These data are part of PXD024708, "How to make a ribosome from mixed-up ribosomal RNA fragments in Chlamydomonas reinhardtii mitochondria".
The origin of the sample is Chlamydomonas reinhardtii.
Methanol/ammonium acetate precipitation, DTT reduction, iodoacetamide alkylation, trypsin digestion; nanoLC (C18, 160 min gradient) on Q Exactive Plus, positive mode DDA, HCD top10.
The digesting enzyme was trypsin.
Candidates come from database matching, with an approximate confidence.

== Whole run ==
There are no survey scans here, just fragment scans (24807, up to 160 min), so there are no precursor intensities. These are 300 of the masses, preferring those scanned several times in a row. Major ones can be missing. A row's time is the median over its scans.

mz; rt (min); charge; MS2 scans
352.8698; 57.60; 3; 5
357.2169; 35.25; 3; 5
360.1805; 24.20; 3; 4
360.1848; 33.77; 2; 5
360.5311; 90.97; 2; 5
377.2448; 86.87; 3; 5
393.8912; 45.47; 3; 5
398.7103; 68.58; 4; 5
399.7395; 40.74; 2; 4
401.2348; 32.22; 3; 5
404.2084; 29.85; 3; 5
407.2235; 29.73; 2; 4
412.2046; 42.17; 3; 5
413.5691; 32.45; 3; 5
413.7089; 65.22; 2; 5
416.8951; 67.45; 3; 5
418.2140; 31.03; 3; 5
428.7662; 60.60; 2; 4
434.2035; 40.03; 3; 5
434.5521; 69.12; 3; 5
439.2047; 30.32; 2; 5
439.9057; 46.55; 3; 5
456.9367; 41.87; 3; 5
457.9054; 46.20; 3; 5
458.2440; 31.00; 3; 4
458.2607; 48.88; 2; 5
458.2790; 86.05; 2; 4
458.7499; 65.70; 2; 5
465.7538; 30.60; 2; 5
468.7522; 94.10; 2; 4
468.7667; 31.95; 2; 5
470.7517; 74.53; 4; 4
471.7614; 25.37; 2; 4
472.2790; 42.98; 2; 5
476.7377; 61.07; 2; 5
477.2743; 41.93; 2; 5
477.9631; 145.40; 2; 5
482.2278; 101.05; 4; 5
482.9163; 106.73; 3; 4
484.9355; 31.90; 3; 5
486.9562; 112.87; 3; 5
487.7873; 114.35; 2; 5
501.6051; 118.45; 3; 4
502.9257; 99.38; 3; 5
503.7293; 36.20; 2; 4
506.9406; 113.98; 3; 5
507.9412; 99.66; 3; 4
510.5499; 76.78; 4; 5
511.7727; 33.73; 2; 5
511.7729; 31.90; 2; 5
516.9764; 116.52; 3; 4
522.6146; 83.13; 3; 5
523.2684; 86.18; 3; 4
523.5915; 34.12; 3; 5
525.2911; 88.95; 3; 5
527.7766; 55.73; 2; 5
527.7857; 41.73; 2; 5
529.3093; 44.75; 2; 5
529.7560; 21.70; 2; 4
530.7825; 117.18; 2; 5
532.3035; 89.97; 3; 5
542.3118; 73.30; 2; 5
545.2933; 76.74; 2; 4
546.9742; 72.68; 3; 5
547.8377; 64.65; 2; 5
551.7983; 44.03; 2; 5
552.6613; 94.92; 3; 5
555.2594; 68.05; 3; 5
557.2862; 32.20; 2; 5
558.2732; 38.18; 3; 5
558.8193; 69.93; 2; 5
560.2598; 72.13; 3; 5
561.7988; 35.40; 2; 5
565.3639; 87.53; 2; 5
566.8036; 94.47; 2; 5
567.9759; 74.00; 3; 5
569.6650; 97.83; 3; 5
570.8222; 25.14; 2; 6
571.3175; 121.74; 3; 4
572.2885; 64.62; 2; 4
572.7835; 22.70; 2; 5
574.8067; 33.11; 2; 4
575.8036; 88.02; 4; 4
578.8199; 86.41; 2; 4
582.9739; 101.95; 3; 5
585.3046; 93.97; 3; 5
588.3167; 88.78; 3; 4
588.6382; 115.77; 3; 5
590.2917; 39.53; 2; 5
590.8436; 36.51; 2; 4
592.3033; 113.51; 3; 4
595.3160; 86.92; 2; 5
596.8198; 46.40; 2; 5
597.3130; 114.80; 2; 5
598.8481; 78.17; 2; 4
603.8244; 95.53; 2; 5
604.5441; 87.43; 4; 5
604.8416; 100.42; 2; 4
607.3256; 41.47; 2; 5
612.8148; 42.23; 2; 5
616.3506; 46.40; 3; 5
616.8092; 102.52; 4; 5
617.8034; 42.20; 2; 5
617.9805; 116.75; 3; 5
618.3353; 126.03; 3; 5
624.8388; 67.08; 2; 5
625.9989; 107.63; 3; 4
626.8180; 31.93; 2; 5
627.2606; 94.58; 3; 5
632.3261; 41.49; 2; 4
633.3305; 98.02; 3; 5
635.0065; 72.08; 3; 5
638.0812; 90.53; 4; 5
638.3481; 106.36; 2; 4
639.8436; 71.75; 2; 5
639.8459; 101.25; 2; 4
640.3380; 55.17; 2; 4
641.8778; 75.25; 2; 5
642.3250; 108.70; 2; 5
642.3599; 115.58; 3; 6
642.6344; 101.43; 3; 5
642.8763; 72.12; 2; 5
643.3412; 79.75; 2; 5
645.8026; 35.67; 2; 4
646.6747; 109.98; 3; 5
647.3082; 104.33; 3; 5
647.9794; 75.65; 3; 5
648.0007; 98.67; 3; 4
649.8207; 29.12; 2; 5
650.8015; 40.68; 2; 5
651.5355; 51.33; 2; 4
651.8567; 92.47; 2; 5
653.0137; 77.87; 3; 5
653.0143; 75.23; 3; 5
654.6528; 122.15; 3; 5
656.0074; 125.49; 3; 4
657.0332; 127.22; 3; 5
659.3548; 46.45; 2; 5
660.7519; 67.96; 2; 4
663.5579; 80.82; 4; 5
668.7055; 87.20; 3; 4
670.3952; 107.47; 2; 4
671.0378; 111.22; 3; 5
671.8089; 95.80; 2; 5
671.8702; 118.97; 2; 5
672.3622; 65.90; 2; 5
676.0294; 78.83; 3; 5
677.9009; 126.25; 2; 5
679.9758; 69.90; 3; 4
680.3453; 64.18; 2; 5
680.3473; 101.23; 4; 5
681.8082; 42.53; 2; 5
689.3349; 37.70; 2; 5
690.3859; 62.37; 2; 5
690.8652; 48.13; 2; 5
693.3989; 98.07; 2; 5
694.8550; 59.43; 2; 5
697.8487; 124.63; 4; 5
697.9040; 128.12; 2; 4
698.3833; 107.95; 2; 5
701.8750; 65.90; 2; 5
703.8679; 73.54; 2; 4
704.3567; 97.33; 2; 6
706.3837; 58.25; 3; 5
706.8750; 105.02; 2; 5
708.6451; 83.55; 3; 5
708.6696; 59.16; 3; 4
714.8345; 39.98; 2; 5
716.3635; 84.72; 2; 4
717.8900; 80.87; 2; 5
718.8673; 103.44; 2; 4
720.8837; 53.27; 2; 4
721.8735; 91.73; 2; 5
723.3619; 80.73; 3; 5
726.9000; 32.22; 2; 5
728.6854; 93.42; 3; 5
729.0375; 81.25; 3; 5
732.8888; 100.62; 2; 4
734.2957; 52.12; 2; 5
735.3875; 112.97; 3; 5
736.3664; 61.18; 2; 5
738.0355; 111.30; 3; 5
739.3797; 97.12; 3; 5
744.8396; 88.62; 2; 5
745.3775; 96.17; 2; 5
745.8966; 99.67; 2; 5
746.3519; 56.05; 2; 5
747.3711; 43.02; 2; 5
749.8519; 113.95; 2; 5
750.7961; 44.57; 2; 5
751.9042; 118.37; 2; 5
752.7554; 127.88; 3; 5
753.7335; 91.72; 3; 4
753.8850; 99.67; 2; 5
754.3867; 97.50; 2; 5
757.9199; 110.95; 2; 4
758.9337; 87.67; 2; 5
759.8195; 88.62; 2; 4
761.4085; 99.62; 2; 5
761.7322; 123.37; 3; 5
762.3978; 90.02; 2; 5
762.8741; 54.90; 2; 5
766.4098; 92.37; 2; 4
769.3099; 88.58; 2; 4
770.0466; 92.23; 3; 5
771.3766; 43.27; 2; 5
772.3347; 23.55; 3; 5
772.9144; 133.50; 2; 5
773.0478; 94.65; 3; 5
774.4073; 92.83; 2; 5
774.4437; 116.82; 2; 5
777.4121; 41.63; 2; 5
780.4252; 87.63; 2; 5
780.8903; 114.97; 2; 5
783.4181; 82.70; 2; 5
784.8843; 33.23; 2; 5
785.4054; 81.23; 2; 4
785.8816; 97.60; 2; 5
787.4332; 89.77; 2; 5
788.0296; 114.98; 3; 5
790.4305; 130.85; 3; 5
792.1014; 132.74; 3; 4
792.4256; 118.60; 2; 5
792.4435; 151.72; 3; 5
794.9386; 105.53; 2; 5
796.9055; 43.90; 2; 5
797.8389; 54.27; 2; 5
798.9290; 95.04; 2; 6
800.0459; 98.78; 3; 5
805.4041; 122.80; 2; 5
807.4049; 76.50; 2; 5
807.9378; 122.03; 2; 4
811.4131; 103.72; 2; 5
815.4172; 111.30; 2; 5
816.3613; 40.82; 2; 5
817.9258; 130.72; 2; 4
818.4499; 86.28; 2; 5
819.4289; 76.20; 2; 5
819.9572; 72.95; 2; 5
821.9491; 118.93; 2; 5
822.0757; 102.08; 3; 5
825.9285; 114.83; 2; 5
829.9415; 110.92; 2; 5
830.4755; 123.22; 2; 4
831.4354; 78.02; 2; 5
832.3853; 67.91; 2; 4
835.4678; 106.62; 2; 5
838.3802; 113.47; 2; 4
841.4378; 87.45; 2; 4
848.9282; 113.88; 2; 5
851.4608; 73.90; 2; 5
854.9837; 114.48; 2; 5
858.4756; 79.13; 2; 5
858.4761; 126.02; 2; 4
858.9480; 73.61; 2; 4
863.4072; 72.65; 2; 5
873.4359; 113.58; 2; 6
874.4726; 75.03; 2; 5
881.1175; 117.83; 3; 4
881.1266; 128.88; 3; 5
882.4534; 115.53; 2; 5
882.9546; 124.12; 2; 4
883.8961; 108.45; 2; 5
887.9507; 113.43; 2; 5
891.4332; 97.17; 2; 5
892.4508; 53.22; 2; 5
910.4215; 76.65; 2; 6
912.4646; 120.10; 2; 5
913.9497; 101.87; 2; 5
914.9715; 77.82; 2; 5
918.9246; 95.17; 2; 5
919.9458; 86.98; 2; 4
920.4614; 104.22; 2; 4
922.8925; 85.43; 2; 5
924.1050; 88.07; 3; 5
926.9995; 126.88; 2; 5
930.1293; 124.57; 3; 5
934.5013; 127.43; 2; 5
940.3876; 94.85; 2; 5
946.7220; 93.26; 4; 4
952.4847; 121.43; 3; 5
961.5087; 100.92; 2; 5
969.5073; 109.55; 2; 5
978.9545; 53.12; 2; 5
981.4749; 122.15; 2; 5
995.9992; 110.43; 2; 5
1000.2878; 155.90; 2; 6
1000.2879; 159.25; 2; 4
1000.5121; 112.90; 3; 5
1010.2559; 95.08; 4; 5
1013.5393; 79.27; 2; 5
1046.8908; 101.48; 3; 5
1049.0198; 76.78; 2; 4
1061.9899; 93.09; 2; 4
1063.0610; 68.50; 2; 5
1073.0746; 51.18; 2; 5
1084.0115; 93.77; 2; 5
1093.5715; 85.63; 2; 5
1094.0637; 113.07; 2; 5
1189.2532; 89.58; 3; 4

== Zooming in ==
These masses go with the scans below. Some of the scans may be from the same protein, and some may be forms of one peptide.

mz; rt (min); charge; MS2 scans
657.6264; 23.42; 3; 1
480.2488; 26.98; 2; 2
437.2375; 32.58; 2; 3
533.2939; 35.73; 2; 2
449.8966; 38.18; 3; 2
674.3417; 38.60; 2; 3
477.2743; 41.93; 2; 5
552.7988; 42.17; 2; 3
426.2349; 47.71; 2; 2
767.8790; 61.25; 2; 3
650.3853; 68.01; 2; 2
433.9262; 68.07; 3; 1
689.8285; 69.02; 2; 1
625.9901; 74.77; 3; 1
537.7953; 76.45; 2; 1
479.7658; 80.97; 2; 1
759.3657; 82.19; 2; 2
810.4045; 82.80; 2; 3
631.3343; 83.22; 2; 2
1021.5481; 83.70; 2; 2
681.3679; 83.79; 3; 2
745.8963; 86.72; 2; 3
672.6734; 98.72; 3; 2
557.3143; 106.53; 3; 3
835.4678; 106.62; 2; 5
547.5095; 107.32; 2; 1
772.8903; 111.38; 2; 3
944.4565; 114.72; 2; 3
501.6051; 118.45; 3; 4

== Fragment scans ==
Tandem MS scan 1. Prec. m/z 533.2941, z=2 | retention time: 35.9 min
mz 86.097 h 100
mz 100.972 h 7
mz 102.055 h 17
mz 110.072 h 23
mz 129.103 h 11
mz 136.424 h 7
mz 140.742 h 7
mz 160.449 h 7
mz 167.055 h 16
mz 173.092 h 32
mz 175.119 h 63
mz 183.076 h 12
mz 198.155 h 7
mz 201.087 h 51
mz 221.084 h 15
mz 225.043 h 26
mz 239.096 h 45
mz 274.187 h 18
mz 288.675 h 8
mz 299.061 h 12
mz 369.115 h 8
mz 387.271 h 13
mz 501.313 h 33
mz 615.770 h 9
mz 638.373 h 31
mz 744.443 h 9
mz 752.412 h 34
Peptide call: EALNHNIVR
Probability: 0.99
From: Band 7 domain-containing protein (CHLRE_19g750847v5, A0A2K3CNF3)
Fragment ions: imm L/I (86.097); a1 (102.055); imm H (110.072); a2 (173.092); y1 (175.119); b2-H2O (183.076); b2 (201.087); y2 (274.187); y3 (387.271); y4 (501.313); y5 (638.373); y6 (752.412)

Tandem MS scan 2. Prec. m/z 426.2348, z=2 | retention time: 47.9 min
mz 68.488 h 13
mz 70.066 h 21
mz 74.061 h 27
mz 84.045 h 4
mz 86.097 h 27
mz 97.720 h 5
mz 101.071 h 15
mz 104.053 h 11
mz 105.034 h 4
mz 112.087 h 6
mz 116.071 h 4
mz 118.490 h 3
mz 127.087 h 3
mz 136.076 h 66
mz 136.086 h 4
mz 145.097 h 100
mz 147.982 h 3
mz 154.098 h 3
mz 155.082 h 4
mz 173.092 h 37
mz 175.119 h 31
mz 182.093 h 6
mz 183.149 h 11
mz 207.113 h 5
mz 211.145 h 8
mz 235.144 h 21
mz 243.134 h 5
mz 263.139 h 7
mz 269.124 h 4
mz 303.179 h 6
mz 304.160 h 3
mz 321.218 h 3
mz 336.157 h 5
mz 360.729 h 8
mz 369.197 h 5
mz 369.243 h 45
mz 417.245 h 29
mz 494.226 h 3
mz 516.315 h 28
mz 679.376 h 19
Peptide call: TAYVIER
Probability: 0.98
From: Band 7 domain-containing protein (CHLRE_19g750847v5, A0A2K3CNF3)
Fragment ions: a1 (74.061); imm E-H2O (84.045); imm L/I (86.097); imm R-NH3 (112.087); imm Y (136.076); a2 (145.097); b2-H2O (155.082); b2 (173.092); y1 (175.119); internal YV-CO (235.144); internal IE (243.134); internal YV (263.139); y2 (304.160); b3 (336.157); y3 (417.245); y4 (516.315); y5 (679.376)

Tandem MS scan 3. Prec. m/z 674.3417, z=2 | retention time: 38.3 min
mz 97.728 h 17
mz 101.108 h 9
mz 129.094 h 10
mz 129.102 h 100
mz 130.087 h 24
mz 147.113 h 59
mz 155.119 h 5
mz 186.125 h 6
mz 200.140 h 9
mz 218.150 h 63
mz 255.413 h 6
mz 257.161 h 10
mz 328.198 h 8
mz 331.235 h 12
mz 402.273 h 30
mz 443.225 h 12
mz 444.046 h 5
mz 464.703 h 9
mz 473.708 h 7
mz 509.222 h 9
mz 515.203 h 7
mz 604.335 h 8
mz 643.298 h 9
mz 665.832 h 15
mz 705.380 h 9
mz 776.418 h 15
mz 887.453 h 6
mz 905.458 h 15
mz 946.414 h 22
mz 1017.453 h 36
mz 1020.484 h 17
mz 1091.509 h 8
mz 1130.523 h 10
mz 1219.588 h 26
Peptide call: KGAADEATSDALAK
Probability: 0.99
From: Uncharacterized protein (CHLRE_13g581600v5, A8HTX7)
Fragment ions: a1 (101.108); y1-H2O (129.102); y1-NH3 (130.087); y1 (147.113); b2 (186.125); y2-H2O (200.140); y2 (218.150); b3 (257.161); b4 (328.198); y3 (331.235); y4 (402.273); b5 (443.225); b10-H2O 2+ (464.703); b10 2+ (473.708); b11 2+ (509.222); y6 (604.335); b7 (643.298); parent-NH3 2+ (665.832); y7 (705.380); y8 (776.418); y9-H2O (887.453); y9 (905.458); b10 (946.414); b11 (1017.453); y10 (1020.484); y11 (1091.509); b12 (1130.523); y13 (1219.588)

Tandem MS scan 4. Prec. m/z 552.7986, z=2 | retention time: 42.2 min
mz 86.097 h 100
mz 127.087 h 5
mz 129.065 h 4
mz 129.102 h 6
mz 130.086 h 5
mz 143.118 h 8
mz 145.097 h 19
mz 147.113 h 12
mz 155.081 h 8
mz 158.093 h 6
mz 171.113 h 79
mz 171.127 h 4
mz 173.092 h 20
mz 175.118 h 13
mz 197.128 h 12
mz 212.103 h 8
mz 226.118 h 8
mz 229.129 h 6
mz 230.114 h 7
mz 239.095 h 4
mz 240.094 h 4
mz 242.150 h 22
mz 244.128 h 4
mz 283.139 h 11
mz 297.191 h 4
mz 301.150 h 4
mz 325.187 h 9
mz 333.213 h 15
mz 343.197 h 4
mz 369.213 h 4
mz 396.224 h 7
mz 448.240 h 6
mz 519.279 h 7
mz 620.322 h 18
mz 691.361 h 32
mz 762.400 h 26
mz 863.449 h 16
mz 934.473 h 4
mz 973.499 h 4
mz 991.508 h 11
Peptide call: LGATAATADSVK
Probability: 0.99
From: Uncharacterized protein (CHLRE_13g581600v5, A8HTX7)
Fragment ions: imm L/I (86.097); internal GA (129.065); y1-H2O (129.102); y1-NH3 (130.086); a2 (143.118); internal AT-CO (145.097); y1 (147.113); internal AT-H2O (155.081); b2 (171.113); internal AT (173.092); internal GAT-H2O (212.103); internal ATA-H2O (226.118); internal GAT (230.114); b3 (242.150); internal ATA (244.128); internal GATA (301.150); b4-H2O (325.187); y3 (333.213); b4 (343.197); b5-H2O (396.224); y4 (448.240); y5 (519.279); y6 (620.322); y7 (691.361); y8 (762.400); y9 (863.449); y11-H2O (973.499); y11 (991.508)

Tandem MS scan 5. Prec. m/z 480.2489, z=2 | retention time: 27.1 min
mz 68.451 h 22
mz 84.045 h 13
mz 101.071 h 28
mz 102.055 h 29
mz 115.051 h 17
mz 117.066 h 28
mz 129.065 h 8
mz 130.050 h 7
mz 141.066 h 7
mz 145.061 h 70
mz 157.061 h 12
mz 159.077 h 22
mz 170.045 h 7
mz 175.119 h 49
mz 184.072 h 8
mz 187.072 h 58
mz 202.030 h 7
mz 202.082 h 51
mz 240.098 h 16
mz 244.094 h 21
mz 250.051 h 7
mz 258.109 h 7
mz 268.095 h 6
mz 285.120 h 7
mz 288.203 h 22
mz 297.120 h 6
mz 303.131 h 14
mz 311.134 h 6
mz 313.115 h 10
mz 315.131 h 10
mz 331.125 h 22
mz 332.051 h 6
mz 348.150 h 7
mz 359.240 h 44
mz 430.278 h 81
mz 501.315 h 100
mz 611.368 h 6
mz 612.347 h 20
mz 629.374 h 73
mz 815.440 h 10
Peptide call: SGGEQAAALR
Probability: 0.99
From: Band 7 domain-containing protein (CHLRE_19g750847v5, A0A2K3CNF3)
Fragment ions: imm E-H2O (84.045); imm Q (101.071); imm E (102.055); internal GG (115.051); a2 (117.066); b2 (145.061); internal GE-CO (159.077); y1 (175.119); b3-H2O (184.072); internal GE (187.072); b3 (202.082); internal EQ-H2O (240.098); internal GGE (244.094); internal EQ (258.109); y2 (288.203); internal GEQ-H2O (297.120); a4 (303.131); b4-H2O (313.115); internal GEQ (315.131); b4 (331.125); y3 (359.240); y4 (430.278); y5 (501.315); y6-NH3 (612.347); y6 (629.374); y8 (815.440)

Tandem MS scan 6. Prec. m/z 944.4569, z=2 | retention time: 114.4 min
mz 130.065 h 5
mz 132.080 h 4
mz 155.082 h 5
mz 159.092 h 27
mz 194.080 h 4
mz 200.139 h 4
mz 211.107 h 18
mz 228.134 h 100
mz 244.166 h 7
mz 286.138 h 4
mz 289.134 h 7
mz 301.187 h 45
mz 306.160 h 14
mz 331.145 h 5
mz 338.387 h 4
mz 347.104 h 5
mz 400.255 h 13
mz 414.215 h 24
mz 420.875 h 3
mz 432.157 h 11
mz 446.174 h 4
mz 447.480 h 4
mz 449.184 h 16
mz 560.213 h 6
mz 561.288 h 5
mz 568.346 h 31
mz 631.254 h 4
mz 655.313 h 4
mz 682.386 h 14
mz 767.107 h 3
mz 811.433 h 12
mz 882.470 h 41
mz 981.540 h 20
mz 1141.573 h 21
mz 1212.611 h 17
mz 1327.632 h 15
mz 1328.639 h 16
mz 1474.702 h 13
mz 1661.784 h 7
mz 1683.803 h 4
Peptide call: VQWFDAC(+57.02)VAENPAVGPK
Probability: 0.99
From: Uncharacterized protein (CHLRE_13g581600v5, A8HTX7)
Fragment ions: internal GP (155.082); imm W (159.092); a2 (200.139); b2-NH3 (211.107); b2 (228.134); y2 (244.166); y3 (301.187); internal AC(+57.02)V (331.145); internal DAC(+57.02) (347.104); y4 (400.255); b3 (414.215); internal DAC(+57.02)V (446.174); internal WFD (449.184); b4 (561.288); y6 (568.346); y13-H2O 2+ (655.313); y7 (682.386); y8 (811.433); y9 (882.470); y10 (981.540); y11 (1141.573); y12 (1212.611); y13 (1327.632); y13 iso1 (1328.639); y14 (1474.702)

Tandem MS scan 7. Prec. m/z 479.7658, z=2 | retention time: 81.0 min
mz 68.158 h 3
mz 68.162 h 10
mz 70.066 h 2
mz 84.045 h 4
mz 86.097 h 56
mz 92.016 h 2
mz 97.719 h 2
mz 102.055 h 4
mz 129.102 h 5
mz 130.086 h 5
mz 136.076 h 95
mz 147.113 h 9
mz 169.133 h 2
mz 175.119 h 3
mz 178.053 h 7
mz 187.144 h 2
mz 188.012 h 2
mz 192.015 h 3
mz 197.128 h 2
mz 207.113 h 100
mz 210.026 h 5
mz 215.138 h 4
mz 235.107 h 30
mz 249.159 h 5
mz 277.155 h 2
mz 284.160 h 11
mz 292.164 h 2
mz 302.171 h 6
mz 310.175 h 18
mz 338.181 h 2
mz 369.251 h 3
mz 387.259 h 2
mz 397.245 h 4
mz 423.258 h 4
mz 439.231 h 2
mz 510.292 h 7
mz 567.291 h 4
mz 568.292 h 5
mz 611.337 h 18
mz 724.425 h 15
Peptide call: AYLTSLYK
Probability: 0.99
From: Uncharacterized protein (CHLRE_13g581600v5, A8HTX7)
Fragment ions: imm L/I (86.097); y1-H2O (129.102); y1-NH3 (130.086); imm Y (136.076); y1 (147.113); internal LT-CO (187.144); internal LT-H2O (197.128); a2 (207.113); internal LT (215.138); b2 (235.107); internal YL-CO (249.159); internal YL (277.155); internal LTS-H2O (284.160); y2-H2O (292.164); internal LTS (302.171); y2 (310.175); y3 (423.258); y4 (510.292); y5 (611.337); y6 (724.425)

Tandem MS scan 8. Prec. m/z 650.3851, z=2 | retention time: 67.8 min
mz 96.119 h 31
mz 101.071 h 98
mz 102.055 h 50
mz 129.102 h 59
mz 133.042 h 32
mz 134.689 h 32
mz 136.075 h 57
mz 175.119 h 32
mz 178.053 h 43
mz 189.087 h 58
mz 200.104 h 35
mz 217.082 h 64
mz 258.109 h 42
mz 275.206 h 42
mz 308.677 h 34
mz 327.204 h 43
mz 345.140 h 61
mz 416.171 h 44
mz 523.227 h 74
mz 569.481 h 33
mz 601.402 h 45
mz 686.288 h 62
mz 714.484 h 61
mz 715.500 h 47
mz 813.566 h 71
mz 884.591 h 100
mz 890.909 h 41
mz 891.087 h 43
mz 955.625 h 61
Peptide call: SEQAAVLAAAIKK
Probability: 0.99
From: Uncharacterized protein (CHLRE_13g581600v5, A8HTX7)
Fragment ions: imm Q (101.071); imm E (102.055); y1-H2O (129.102); a2 (189.087); internal QA (200.104); b2 (217.082); internal EQ (258.109); y2 (275.206); internal LAAA (327.204); b3 (345.140); b4 (416.171); y6 (601.402); y7 (714.484); y8 (813.566); y9 (884.591); y10 (955.625)

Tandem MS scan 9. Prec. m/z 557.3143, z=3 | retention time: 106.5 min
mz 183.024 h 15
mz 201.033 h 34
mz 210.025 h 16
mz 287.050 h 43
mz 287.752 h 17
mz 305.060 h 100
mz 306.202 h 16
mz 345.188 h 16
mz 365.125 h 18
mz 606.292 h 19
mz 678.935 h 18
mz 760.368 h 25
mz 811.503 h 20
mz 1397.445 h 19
Peptide call: EHPEIPGVPNLQVIK
Probability: 0.60
From: Plectin/eS10 N-terminal domain-containing protein (CHLRE_09g411100v5, A8J4Q3), if the peptide is right
Fragment ions: b5 (606.292); b7 (760.368); y7 (811.503)

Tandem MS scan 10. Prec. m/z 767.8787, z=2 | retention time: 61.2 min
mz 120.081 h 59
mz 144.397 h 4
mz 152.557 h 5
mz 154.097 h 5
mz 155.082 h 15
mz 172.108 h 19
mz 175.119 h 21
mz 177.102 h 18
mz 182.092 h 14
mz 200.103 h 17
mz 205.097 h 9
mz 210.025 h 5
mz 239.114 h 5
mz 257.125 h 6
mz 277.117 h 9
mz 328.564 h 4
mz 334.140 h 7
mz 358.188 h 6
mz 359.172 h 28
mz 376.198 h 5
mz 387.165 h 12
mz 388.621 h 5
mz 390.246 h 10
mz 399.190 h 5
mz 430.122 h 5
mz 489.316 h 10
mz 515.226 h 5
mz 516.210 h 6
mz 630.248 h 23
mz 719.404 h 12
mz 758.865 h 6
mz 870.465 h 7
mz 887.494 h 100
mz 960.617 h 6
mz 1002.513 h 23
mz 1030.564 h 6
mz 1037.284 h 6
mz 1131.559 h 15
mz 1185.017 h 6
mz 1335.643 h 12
Peptide call: QAGFEDPATEVSKR
Probability: 0.99
From: Uncharacterized protein (CHLRE_13g581600v5, A8HTX7)
Fragment ions: imm F (120.081); a2 (172.108); y1 (175.119); internal GF-CO (177.102); b2-H2O (182.092); b2 (200.103); internal GF (205.097); b3-H2O (239.114); b3 (257.125); internal FE (277.117); internal GFE (334.140); b4-NH3 (387.165); y3 (390.246); internal PATE (399.190); y4 (489.316); b5-H2O (515.226); b5-NH3 (516.210); b6-H2O (630.248); y6 (719.404); parent-H2O 2+ (758.865); y8-NH3 (870.465); y8 (887.494); y9 (1002.513); y10 (1131.559); y12 (1335.643)

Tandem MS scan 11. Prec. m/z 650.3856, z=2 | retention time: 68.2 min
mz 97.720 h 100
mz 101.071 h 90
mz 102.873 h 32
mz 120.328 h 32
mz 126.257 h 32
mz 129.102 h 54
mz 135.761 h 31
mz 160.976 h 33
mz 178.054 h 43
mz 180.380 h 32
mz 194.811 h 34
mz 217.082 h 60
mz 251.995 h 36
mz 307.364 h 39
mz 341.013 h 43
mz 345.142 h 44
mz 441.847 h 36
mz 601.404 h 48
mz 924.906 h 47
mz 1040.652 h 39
The same precursor as scan 8 and at about the same time. Shared peaks include that scan's b2, b3 and y6.
Peptide call: SEQAAVLAAAIKK
Probability: 0.90
From: Uncharacterized protein (CHLRE_13g581600v5, A8HTX7)
Fragment ions: imm Q (101.071); y1-H2O (129.102); b2 (217.082); b3 (345.142); y6 (601.404)

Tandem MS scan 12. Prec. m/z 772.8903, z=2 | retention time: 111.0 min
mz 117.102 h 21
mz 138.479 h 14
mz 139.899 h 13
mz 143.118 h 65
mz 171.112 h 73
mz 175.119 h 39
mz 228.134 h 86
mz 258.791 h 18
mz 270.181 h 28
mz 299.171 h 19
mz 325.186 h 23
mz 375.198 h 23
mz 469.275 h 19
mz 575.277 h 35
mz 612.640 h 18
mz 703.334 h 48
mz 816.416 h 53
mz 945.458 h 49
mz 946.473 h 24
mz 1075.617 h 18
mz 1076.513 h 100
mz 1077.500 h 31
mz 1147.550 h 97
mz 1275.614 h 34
Peptide call: GIVQAMELQAEAER
Probability: 0.99
From: Band 7 domain-containing protein (CHLRE_19g750847v5, A0A2K3CNF3)
Fragment ions: a2 (143.118); b2 (171.112); y1 (175.119); internal VQ (228.134); b3 (270.181); internal VQA (299.171); y3 (375.198); b5 (469.275); y5 (575.277); y6 (703.334); y7 (816.416); y8 (945.458); y9 (1076.513); y10 (1147.550); y11 (1275.614)

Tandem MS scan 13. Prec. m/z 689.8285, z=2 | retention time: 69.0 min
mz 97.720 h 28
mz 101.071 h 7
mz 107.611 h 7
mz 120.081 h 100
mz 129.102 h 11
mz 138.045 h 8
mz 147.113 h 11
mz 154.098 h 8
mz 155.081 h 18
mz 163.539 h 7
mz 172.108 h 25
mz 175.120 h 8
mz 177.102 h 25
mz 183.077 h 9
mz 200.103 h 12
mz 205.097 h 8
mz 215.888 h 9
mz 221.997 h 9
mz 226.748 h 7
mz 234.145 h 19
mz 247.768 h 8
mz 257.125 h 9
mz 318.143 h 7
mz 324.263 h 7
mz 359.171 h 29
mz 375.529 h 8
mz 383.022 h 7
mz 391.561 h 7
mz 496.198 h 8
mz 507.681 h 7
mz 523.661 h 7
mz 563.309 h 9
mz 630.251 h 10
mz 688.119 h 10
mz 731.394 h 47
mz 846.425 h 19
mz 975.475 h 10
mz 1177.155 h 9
Relative to scan 10, the neutral mass is about 156.10 Da lighter. Shared peaks include scan 10's b2 and b3. Moved by the same mass: that scan's y3 to 234.145 (y2 here), y6 to 563.309 (y5 here), y8 to 731.394 (y7 here), y9 to 846.425 (y8 here), y10 to 975.475 (y9 here).
Peptide call: QAGFEDPATEVSK
Probability: 0.99
From: Uncharacterized protein (CHLRE_13g581600v5, A8HTX7)
Fragment ions: a1 (101.071); imm F (120.081); y1-H2O (129.102); y1 (147.113); a2 (172.108); internal GF-CO (177.102); b2-NH3 (183.077); b2 (200.103); internal GF (205.097); y2 (234.145); b3 (257.125); y5 (563.309); b6-H2O (630.251); y7 (731.394); y8 (846.425); y9 (975.475)

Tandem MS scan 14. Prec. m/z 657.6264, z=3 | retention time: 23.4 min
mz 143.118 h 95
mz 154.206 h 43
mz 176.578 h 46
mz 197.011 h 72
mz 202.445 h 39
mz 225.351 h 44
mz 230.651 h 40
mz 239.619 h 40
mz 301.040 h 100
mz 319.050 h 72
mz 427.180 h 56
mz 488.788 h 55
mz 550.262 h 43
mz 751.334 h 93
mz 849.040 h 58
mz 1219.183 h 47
Peptide call: AVSTSPAGGSSSGSSGGSSSGSGR
Probability: 0.60
From: Band 7 domain-containing protein (CHLRE_19g750847v5, A0A2K3CNF3), if the peptide is right
Fragment ions: a2 (143.118); y6 (550.262); y9 (751.334)

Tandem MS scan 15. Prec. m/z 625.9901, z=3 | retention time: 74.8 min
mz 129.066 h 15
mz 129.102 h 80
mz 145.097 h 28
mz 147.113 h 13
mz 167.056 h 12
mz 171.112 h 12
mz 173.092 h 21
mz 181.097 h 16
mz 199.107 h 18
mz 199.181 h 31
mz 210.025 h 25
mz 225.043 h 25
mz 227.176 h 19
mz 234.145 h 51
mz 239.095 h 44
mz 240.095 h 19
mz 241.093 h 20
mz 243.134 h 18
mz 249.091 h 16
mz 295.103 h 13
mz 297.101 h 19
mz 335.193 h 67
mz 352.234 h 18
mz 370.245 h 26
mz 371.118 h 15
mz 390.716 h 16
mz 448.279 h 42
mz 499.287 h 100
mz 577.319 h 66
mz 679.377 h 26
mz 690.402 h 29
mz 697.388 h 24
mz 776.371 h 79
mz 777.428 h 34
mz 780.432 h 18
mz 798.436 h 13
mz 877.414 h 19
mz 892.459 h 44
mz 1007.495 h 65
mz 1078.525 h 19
Peptide call: GAKLEPTTADDSLELTSK
Probability: 0.99
From: Uncharacterized protein (CHLRE_13g581600v5, A8HTX7)
Fragment ions: b2 (129.066); y1-H2O (129.102); internal TA-CO (145.097); y1 (147.113); internal PT-CO (171.112); internal TA (173.092); internal PT-H2O (181.097); internal PT (199.107); y2 (234.145); internal LE (243.134); y3 (335.193); b4-H2O (352.234); b4 (370.245); b8-H2O 2+ (390.716); y4 (448.279); b5 (499.287); y5 (577.319); b7-H2O (679.377); y6 (690.402); b7 (697.388); y7 (777.428); b8-H2O (780.432); b8 (798.436); y8 (892.459); y9 (1007.495); y10 (1078.525)

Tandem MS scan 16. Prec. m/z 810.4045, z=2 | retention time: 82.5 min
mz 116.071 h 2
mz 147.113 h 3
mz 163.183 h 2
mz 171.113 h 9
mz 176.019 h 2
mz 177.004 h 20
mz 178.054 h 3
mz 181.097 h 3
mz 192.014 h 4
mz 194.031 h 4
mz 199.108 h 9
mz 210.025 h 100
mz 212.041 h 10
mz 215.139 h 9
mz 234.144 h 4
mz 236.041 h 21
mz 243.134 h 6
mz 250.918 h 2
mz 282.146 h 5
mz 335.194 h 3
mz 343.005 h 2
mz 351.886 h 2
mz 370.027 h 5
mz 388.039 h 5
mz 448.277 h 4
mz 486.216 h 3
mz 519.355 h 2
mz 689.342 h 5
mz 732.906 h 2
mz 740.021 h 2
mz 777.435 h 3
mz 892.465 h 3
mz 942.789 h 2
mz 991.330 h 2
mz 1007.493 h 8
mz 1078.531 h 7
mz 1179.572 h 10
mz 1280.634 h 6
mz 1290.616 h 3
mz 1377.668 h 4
Compared with scan 15, the neutral mass is about 256.15 Da lighter. The peaks in common include that scan's y1, y2, y3, y4, y7, y8, y9 and y10. Shifted by that mass: that scan's b5 to 243.134 (b2 here).
Peptide call: LEPTTADDSLELTSK
Probability: 0.99
From: Uncharacterized protein (CHLRE_13g581600v5, A8HTX7)
Fragment ions: y1 (147.113); a2 (215.139); y2 (234.144); b2 (243.134); y3 (335.194); y4 (448.277); y13 2+ (689.342); y7 (777.435); y8 (892.465); y9 (1007.493); y10 (1078.531); y11 (1179.572); y12 (1280.634); y13 (1377.668)

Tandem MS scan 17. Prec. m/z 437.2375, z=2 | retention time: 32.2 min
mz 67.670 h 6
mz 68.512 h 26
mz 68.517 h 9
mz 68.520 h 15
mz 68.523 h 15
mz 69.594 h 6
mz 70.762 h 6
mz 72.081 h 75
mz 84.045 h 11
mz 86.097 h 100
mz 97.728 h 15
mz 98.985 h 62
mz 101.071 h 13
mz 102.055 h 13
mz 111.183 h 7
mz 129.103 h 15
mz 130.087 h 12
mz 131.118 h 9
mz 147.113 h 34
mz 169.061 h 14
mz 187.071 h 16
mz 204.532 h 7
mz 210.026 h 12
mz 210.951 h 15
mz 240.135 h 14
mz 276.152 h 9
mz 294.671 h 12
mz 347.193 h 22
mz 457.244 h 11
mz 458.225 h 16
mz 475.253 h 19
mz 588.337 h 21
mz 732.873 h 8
Peptide call: EGVLQAEK
Probability: 0.99
From: Plectin/eS10 N-terminal domain-containing protein (CHLRE_09g411100v5, A8J4Q3)
Fragment ions: imm V (72.081); imm E-H2O (84.045); imm L/I (86.097); imm Q (101.071); a1 (102.055); y1-H2O (129.103); y1-NH3 (130.087); y1 (147.113); b2-H2O (169.061); b2 (187.071); y2 (276.152); y5 2+ (294.671); y3 (347.193); y4-H2O (457.244); y4-NH3 (458.225); y4 (475.253); y5 (588.337)

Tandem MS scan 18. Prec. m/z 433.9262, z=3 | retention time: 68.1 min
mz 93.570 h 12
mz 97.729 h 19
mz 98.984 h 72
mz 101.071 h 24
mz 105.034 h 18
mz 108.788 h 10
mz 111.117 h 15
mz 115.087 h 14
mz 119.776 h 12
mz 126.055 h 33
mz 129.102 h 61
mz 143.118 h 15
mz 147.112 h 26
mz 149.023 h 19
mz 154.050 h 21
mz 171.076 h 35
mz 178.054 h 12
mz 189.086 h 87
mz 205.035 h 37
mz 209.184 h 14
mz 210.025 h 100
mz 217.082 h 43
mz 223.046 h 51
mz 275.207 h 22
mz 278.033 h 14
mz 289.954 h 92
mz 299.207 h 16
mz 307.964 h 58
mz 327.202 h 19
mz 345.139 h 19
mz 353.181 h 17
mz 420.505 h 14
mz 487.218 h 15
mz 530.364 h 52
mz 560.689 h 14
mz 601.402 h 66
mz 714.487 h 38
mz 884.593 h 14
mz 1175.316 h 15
Same neutral mass as scan 11, at another charge and at about the same time. The peaks in common include scan 11's b2, b3 and y6.
Peptide call: SEQAAVLAAAIKK
Probability: 0.99
From: Uncharacterized protein (CHLRE_13g581600v5, A8HTX7)
Fragment ions: imm Q (101.071); y1-H2O (129.102); y1 (147.112); a2 (189.086); b2 (217.082); y2 (275.207); internal LAAA (327.202); b3 (345.139); b5 (487.218); y5 (530.364); y6 (601.402); y7 (714.487); y9 (884.593)

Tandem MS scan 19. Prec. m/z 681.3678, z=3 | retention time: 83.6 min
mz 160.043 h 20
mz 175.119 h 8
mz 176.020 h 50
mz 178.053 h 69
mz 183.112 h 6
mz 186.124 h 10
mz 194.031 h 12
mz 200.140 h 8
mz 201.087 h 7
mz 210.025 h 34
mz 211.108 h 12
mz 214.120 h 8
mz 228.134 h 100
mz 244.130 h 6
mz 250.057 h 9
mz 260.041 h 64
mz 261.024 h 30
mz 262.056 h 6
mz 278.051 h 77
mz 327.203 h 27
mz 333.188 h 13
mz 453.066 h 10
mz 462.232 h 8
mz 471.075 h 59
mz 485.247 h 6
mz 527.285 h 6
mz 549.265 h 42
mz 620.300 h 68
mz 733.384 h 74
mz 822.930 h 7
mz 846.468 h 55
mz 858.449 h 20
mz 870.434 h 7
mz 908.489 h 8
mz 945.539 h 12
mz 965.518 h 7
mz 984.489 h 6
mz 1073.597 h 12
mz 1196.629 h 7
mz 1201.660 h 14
Peptide call: INVAEADKQQVILASEASR
Probability: 0.99
From: Band 7 domain-containing protein (CHLRE_19g750847v5, A0A2K3CNF3)
Fragment ions: y1 (175.119); internal NV-CO (186.124); a2 (200.140); internal AE (201.087); b2-NH3 (211.108); internal NV (214.120); b2 (228.134); internal DK (244.130); b3 (327.203); y3 (333.188); y4 (462.232); b5 (527.285); y5 (549.265); y6 (620.300); y7 (733.384); y15 2+ (822.930); y8 (846.468); y16 2+ (858.449); y9 (945.539); y10 (1073.597); b11 (1196.629); y11 (1201.660)

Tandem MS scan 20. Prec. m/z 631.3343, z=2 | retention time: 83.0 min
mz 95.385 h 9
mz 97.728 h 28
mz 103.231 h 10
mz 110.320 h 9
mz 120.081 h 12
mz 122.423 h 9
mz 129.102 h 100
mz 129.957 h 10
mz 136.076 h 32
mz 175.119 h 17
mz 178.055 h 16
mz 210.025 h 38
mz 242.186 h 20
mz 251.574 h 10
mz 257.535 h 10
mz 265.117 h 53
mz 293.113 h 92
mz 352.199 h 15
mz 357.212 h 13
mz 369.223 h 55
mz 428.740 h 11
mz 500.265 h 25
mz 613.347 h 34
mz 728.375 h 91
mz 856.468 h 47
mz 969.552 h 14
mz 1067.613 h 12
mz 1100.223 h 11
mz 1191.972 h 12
Peptide call: YEIKDIMPPR
Probability: 0.99
From: Band 7 domain-containing protein (CHLRE_19g750847v5, A0A2K3CNF3)
Fragment ions: imm Y (136.076); y1 (175.119); internal IK (242.186); a2 (265.117); b2 (293.113); y3-NH3 (352.199); internal IKD (357.212); y3 (369.223); y7 2+ (428.740); y4 (500.265); y5 (613.347); y6 (728.375); y7 (856.468); y8 (969.552)

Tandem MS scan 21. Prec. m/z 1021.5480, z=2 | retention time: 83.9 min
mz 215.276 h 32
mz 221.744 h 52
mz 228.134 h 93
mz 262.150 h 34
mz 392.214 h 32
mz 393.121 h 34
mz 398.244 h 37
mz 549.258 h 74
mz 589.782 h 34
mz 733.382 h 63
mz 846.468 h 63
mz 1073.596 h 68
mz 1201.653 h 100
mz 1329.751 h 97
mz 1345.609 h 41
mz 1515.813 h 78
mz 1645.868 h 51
The same neutral mass as scan 19, in a different charge state and at about the same time. Recurring here: scan 19's b2, y5, y7, y8, y10 and y11.
Peptide call: INVAEADKQQVILASEASR
Probability: 0.99
From: Band 7 domain-containing protein (CHLRE_19g750847v5, A0A2K3CNF3)
Fragment ions: b2 (228.134); y2 (262.150); b4 (398.244); y5 (549.258); y7 (733.382); y8 (846.468); y10 (1073.596); y11 (1201.653); y12 (1329.751); y14 (1515.813)

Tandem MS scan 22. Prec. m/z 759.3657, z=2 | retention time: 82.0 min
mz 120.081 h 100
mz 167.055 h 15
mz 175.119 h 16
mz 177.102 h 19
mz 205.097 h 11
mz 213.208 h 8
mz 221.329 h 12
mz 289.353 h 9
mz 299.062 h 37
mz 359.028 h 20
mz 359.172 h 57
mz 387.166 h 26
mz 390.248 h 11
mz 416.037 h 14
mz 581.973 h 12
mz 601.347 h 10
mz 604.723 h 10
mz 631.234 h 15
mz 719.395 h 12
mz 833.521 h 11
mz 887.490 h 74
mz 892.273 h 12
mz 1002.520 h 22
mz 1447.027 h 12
Relative to scan 10, this peptide measures about 17.03 Da lighter. The peaks in common include that scan's y1, y3, y6, y8 and y9.
Peptide call: (-17.03)-QAGFEDPATEVSKR
Probability: 0.90
From: Uncharacterized protein (CHLRE_13g581600v5, A8HTX7)
Fragment ions: imm F (120.081); y1 (175.119); internal GF-CO (177.102); internal GF (205.097); a4 (359.172); b4 (387.166); y3 (390.248); b6 (631.234); y6 (719.395); y8 (887.490); y9 (1002.520)

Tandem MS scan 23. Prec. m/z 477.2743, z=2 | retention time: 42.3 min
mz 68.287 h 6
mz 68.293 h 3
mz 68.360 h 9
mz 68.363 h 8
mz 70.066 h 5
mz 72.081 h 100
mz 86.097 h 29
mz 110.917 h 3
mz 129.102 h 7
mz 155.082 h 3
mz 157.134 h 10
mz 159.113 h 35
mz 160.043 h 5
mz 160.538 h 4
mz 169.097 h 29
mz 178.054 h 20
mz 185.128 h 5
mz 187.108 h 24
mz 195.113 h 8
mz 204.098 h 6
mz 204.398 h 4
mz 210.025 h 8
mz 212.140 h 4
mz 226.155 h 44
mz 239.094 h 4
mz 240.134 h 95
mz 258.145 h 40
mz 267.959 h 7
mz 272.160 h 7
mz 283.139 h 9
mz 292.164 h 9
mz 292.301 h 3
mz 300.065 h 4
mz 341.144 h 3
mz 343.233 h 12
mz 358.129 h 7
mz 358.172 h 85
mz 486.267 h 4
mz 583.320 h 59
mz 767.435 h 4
Peptide call: VSALPKPGQG
Probability: 0.99
From: Band 7 domain-containing protein (CHLRE_19g750847v5, A0A2K3CNF3)
Fragment ions: imm P (70.066); imm V (72.081); imm L/I (86.097); internal PG (155.082); internal AL-CO (157.134); a2 (159.113); b2-H2O (169.097); internal AL (185.128); b2 (187.108); y2 (204.098); internal PK (226.155); b3-H2O (240.134); b3 (258.145); internal SAL (272.160); internal PGQ (283.139); y6 2+ (292.164); y4-NH3 (341.144); y4 (358.172); y5 (486.267); y6 (583.320); y8 (767.435)

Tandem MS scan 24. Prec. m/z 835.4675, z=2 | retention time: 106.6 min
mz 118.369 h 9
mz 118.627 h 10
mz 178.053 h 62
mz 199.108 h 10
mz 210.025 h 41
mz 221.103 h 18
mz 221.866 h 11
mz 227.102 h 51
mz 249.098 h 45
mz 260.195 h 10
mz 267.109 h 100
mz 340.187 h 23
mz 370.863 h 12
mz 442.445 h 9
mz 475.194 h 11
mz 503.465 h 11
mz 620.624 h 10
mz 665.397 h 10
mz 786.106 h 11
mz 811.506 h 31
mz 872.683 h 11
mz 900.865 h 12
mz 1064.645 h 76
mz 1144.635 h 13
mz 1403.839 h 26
Peptide call: EHPEIPGVPNLQVIK
Probability: 0.90
From: Plectin/eS10 N-terminal domain-containing protein (CHLRE_09g411100v5, A8J4Q3)
Fragment ions: internal PE-CO (199.108); internal PE (227.102); b2-H2O (249.098); y2 (260.195); b2 (267.109); internal PEI (340.187); b4-H2O (475.194); internal PNLQVI (665.397); y7 (811.506); y10 (1064.645); y13 (1403.839)

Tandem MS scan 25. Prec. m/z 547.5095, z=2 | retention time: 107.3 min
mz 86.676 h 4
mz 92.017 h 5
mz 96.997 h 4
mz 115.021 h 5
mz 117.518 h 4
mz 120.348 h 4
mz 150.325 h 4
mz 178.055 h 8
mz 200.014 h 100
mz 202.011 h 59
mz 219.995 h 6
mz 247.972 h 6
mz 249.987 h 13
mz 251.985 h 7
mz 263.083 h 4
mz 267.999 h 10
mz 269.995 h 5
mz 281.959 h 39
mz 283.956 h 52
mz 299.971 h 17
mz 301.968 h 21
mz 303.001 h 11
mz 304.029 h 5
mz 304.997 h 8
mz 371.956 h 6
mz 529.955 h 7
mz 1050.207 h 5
Peptide call: unidentified

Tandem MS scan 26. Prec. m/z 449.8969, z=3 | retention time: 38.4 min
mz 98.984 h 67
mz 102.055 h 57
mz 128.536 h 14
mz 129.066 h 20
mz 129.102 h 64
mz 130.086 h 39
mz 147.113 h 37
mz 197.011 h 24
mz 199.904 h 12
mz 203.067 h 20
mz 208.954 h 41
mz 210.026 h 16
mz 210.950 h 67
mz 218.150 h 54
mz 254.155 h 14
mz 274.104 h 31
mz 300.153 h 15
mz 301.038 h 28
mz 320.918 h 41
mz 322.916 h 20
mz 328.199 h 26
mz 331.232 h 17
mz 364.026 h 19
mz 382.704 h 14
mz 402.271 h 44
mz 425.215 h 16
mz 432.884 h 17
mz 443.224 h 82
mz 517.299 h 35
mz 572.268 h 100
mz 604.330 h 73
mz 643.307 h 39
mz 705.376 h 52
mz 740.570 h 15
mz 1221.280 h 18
Same neutral mass as scan 3, in a different charge state and at about the same time. Shared peaks include that scan's b5, b7, y1, y2, y3, y4, y6 and y7.
Peptide call: KGAADEATSDALAK
Probability: 0.99
From: Uncharacterized protein (CHLRE_13g581600v5, A8HTX7)
Fragment ions: imm E (102.055); internal GA (129.066); y1-H2O (129.102); y1-NH3 (130.086); y1 (147.113); internal SD (203.067); y2 (218.150); internal SDA (274.104); internal DAL (300.153); b4 (328.199); y3 (331.232); y4 (402.271); b5-H2O (425.215); b5 (443.224); y5 (517.299); b6 (572.268); y6 (604.330); b7 (643.307); y7 (705.376)

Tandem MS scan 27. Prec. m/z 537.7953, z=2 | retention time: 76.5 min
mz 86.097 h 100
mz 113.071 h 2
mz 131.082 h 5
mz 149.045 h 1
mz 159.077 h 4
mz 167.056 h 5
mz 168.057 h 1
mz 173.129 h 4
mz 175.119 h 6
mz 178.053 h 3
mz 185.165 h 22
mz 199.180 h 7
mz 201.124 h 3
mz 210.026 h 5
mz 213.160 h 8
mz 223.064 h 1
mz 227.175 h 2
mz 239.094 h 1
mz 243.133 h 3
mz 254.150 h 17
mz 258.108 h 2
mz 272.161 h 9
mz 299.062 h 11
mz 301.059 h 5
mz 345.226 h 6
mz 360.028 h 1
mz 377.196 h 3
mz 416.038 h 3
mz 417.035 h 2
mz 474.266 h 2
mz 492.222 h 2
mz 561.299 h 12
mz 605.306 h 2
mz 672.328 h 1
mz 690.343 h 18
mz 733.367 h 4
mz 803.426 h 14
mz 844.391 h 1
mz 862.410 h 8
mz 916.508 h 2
Peptide call: ASILESEGLR
Probability: 0.99
From: Band 7 domain-containing protein (CHLRE_19g750847v5, A0A2K3CNF3)
Fragment ions: imm L/I (86.097); a2 (131.082); b2 (159.077); internal SI-CO (173.129); y1 (175.119); internal IL-CO (199.180); internal SI (201.124); internal IL (227.175); internal LE (243.133); b3-H2O (254.150); b3 (272.161); y3 (345.226); y4 (474.266); y5 (561.299); y6-H2O (672.328); y6 (690.343); y7 (803.426); y8 (916.508)

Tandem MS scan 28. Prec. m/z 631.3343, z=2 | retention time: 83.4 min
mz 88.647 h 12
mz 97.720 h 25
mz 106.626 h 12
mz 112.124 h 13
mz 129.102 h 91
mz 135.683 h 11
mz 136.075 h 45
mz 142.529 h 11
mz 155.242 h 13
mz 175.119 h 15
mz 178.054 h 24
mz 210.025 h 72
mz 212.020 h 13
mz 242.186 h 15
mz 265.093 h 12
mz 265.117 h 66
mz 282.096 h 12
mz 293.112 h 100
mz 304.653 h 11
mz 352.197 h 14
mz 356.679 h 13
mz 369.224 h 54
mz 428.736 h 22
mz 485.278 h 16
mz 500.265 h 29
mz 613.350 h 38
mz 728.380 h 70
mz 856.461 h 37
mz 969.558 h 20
Same precursor as scan 20 and at about the same time. Recurring here: scan 20's y1, y3, y4, y5, y6, y7, y7 2+ and y8.
Peptide call: YEIKDIMPPR
Probability: 0.99
From: Band 7 domain-containing protein (CHLRE_19g750847v5, A0A2K3CNF3)
Fragment ions: imm Y (136.075); y1 (175.119); internal IK (242.186); a2 (265.117); b2 (293.112); y3-NH3 (352.197); y3 (369.224); y7 2+ (428.736); y8 2+ (485.278); y4 (500.265); y5 (613.350); y6 (728.380); y7 (856.461); y8 (969.558)

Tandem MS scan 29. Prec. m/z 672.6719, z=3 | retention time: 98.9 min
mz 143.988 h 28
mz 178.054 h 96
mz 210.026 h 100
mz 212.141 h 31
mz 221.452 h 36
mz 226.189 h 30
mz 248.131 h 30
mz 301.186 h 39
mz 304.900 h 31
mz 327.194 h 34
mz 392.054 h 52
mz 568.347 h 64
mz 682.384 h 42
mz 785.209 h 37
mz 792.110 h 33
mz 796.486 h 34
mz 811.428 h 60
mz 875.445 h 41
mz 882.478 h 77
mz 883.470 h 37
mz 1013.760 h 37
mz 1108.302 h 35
Against scan 6, this peptide measures about 128.09 Da heavier. The peaks in common include that scan's y3, y6, y7, y8 and y9.
Peptide call: KVQWFDAC(+57.02)VAENPAVGPK
Probability: 0.90
From: Uncharacterized protein (CHLRE_13g581600v5, A8HTX7)
Fragment ions: y3 (301.186); y6 (568.347); y7 (682.384); y8 (811.428); b7 (875.445); y9 (882.478)

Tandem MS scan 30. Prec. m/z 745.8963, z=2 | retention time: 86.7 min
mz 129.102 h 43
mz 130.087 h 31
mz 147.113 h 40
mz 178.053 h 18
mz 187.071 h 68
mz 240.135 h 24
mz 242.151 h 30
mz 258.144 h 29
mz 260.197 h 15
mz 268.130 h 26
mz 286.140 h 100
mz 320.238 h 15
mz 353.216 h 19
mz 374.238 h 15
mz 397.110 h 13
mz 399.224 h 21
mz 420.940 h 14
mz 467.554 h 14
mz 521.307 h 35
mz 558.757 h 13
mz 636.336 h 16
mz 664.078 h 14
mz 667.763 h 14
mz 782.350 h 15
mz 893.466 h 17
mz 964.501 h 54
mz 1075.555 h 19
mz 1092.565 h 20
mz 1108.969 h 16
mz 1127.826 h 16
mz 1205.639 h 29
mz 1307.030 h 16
Compared with scan 17, the neutral mass is about 617.32 Da heavier. Shared peaks include that scan's b2 and y1. Shifted by that mass: scan 17's y2 to 893.466 (y7 here), y3 to 964.501 (y8 here), y4 to 1092.565 (y9 here), y5 to 1205.639 (y10 here).
Peptide call: EGVLQAEKDFNLK
Probability: 0.99
From: Plectin/eS10 N-terminal domain-containing protein (CHLRE_09g411100v5, A8J4Q3)
Fragment ions: y1-H2O (129.102); y1-NH3 (130.087); y1 (147.113); b2 (187.071); internal LQ (242.151); a3 (258.144); y2 (260.197); b3-H2O (268.130); b3 (286.140); y3 (374.238); b4 (399.224); y4 (521.307); y5 (636.336); y7 (893.466); y8 (964.501); y9-NH3 (1075.555); y9 (1092.565); y10 (1205.639)

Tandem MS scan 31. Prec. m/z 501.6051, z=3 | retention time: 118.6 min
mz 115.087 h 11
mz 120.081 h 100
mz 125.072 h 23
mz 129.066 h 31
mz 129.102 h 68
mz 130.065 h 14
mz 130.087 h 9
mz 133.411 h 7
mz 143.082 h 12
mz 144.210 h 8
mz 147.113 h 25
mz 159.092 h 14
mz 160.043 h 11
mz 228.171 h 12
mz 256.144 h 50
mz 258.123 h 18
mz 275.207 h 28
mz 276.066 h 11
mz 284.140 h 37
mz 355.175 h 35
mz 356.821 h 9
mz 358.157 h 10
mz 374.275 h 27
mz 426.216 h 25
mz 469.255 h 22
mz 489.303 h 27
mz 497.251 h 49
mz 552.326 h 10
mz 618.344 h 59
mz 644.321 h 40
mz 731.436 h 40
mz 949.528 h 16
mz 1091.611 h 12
Peptide call: GAPWAAAFLEDVKK
Probability: 0.99
From: Uncharacterized protein (CHLRE_13g581600v5, A8HTX7)
Fragment ions: internal AA-CO (115.087); imm F (120.081); b2 (129.066); y1-H2O (129.102); y1-NH3 (130.087); internal AA (143.082); y1 (147.113); imm W (159.092); internal VK (228.171); internal PW-CO (256.144); internal WA (258.123); y2 (275.207); internal PW (284.140); internal APW (355.175); y3 (374.275); internal APWA (426.216); y4 (489.303); internal PWAAA (497.251); y5 (618.344); internal PWAAAF (644.321); y6 (731.436); y8 (949.528); y10 (1091.611)

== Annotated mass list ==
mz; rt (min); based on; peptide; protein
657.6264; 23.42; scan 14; AVSTSPAGGSSSGSSGGSSSGSGR (uncertain); Band 7 domain-containing protein (A0A2K3CNF3), if the peptide is right
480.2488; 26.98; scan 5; SGGEQAAALR; Band 7 domain-containing protein (A0A2K3CNF3)
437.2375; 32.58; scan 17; EGVLQAEK; Plectin/eS10 N-terminal domain-containing protein (A8J4Q3)
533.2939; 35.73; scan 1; EALNHNIVR; Band 7 domain-containing protein (A0A2K3CNF3)
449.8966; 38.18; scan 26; KGAADEATSDALAK; Uncharacterized protein (A8HTX7)
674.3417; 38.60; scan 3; KGAADEATSDALAK; Uncharacterized protein (A8HTX7)
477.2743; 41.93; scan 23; VSALPKPGQG; Band 7 domain-containing protein (A0A2K3CNF3)
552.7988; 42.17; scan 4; LGATAATADSVK; Uncharacterized protein (A8HTX7)
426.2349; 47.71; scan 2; TAYVIER; Band 7 domain-containing protein (A0A2K3CNF3)
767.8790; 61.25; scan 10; QAGFEDPATEVSKR; Uncharacterized protein (A8HTX7)
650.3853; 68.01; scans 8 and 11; SEQAAVLAAAIKK; Uncharacterized protein (A8HTX7)
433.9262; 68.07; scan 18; SEQAAVLAAAIKK; Uncharacterized protein (A8HTX7)
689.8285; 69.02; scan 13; QAGFEDPATEVSK; Uncharacterized protein (A8HTX7)
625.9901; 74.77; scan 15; GAKLEPTTADDSLELTSK; Uncharacterized protein (A8HTX7)
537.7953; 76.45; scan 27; ASILESEGLR; Band 7 domain-containing protein (A0A2K3CNF3)
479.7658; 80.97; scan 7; AYLTSLYK; Uncharacterized protein (A8HTX7)
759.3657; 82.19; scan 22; (-17.03)-QAGFEDPATEVSKR; Uncharacterized protein (A8HTX7)
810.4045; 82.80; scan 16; LEPTTADDSLELTSK; Uncharacterized protein (A8HTX7)
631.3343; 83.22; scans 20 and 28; YEIKDIMPPR; Band 7 domain-containing protein (A0A2K3CNF3)
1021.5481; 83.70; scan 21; INVAEADKQQVILASEASR; Band 7 domain-containing protein (A0A2K3CNF3)
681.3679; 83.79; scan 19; INVAEADKQQVILASEASR; Band 7 domain-containing protein (A0A2K3CNF3)
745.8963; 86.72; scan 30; EGVLQAEKDFNLK; Plectin/eS10 N-terminal domain-containing protein (A8J4Q3)
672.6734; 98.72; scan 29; KVQWFDAC(+57.02)VAENPAVGPK; Uncharacterized protein (A8HTX7)
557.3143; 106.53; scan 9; EHPEIPGVPNLQVIK (uncertain); Plectin/eS10 N-terminal domain-containing protein (A8J4Q3), if the peptide is right
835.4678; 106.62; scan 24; EHPEIPGVPNLQVIK; Plectin/eS10 N-terminal domain-containing protein (A8J4Q3)
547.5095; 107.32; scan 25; unlabelled; -
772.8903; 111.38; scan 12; GIVQAMELQAEAER; Band 7 domain-containing protein (A0A2K3CNF3)
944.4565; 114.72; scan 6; VQWFDAC(+57.02)VAENPAVGPK; Uncharacterized protein (A8HTX7)
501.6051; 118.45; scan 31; GAPWAAAFLEDVKK; Uncharacterized protein (A8HTX7)

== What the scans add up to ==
- Scans 1, 2, 5, 12, 19, 20, 21, 23, 27 and 28: 8 peptides of Band 7 domain-containing protein (CHLRE_19g750847v5, A0A2K3CNF3). These scans cover residues 87-93, 208-216, 232-255, 259-268, 272-290, 325-334 and 399-408 of its 474 residues. Scan 14 may belong here too.
- Scans 3, 4, 6, 7, 8, 10, 11, 13, 15, 16, 18, 22, 26, 29 and 31: 11 peptides of Uncharacterized protein (CHLRE_13g581600v5, A8HTX7). These scans cover residues 56-81, 126-151, 219-232, 274-286 and 292-322 of its 325 residues.
- Scans 17, 24 and 30: 3 peptides of Plectin/eS10 N-terminal domain-containing protein (CHLRE_09g411100v5, A8J4Q3). These scans cover residues 18-45 of its 173 residues. Scan 9 may belong here too.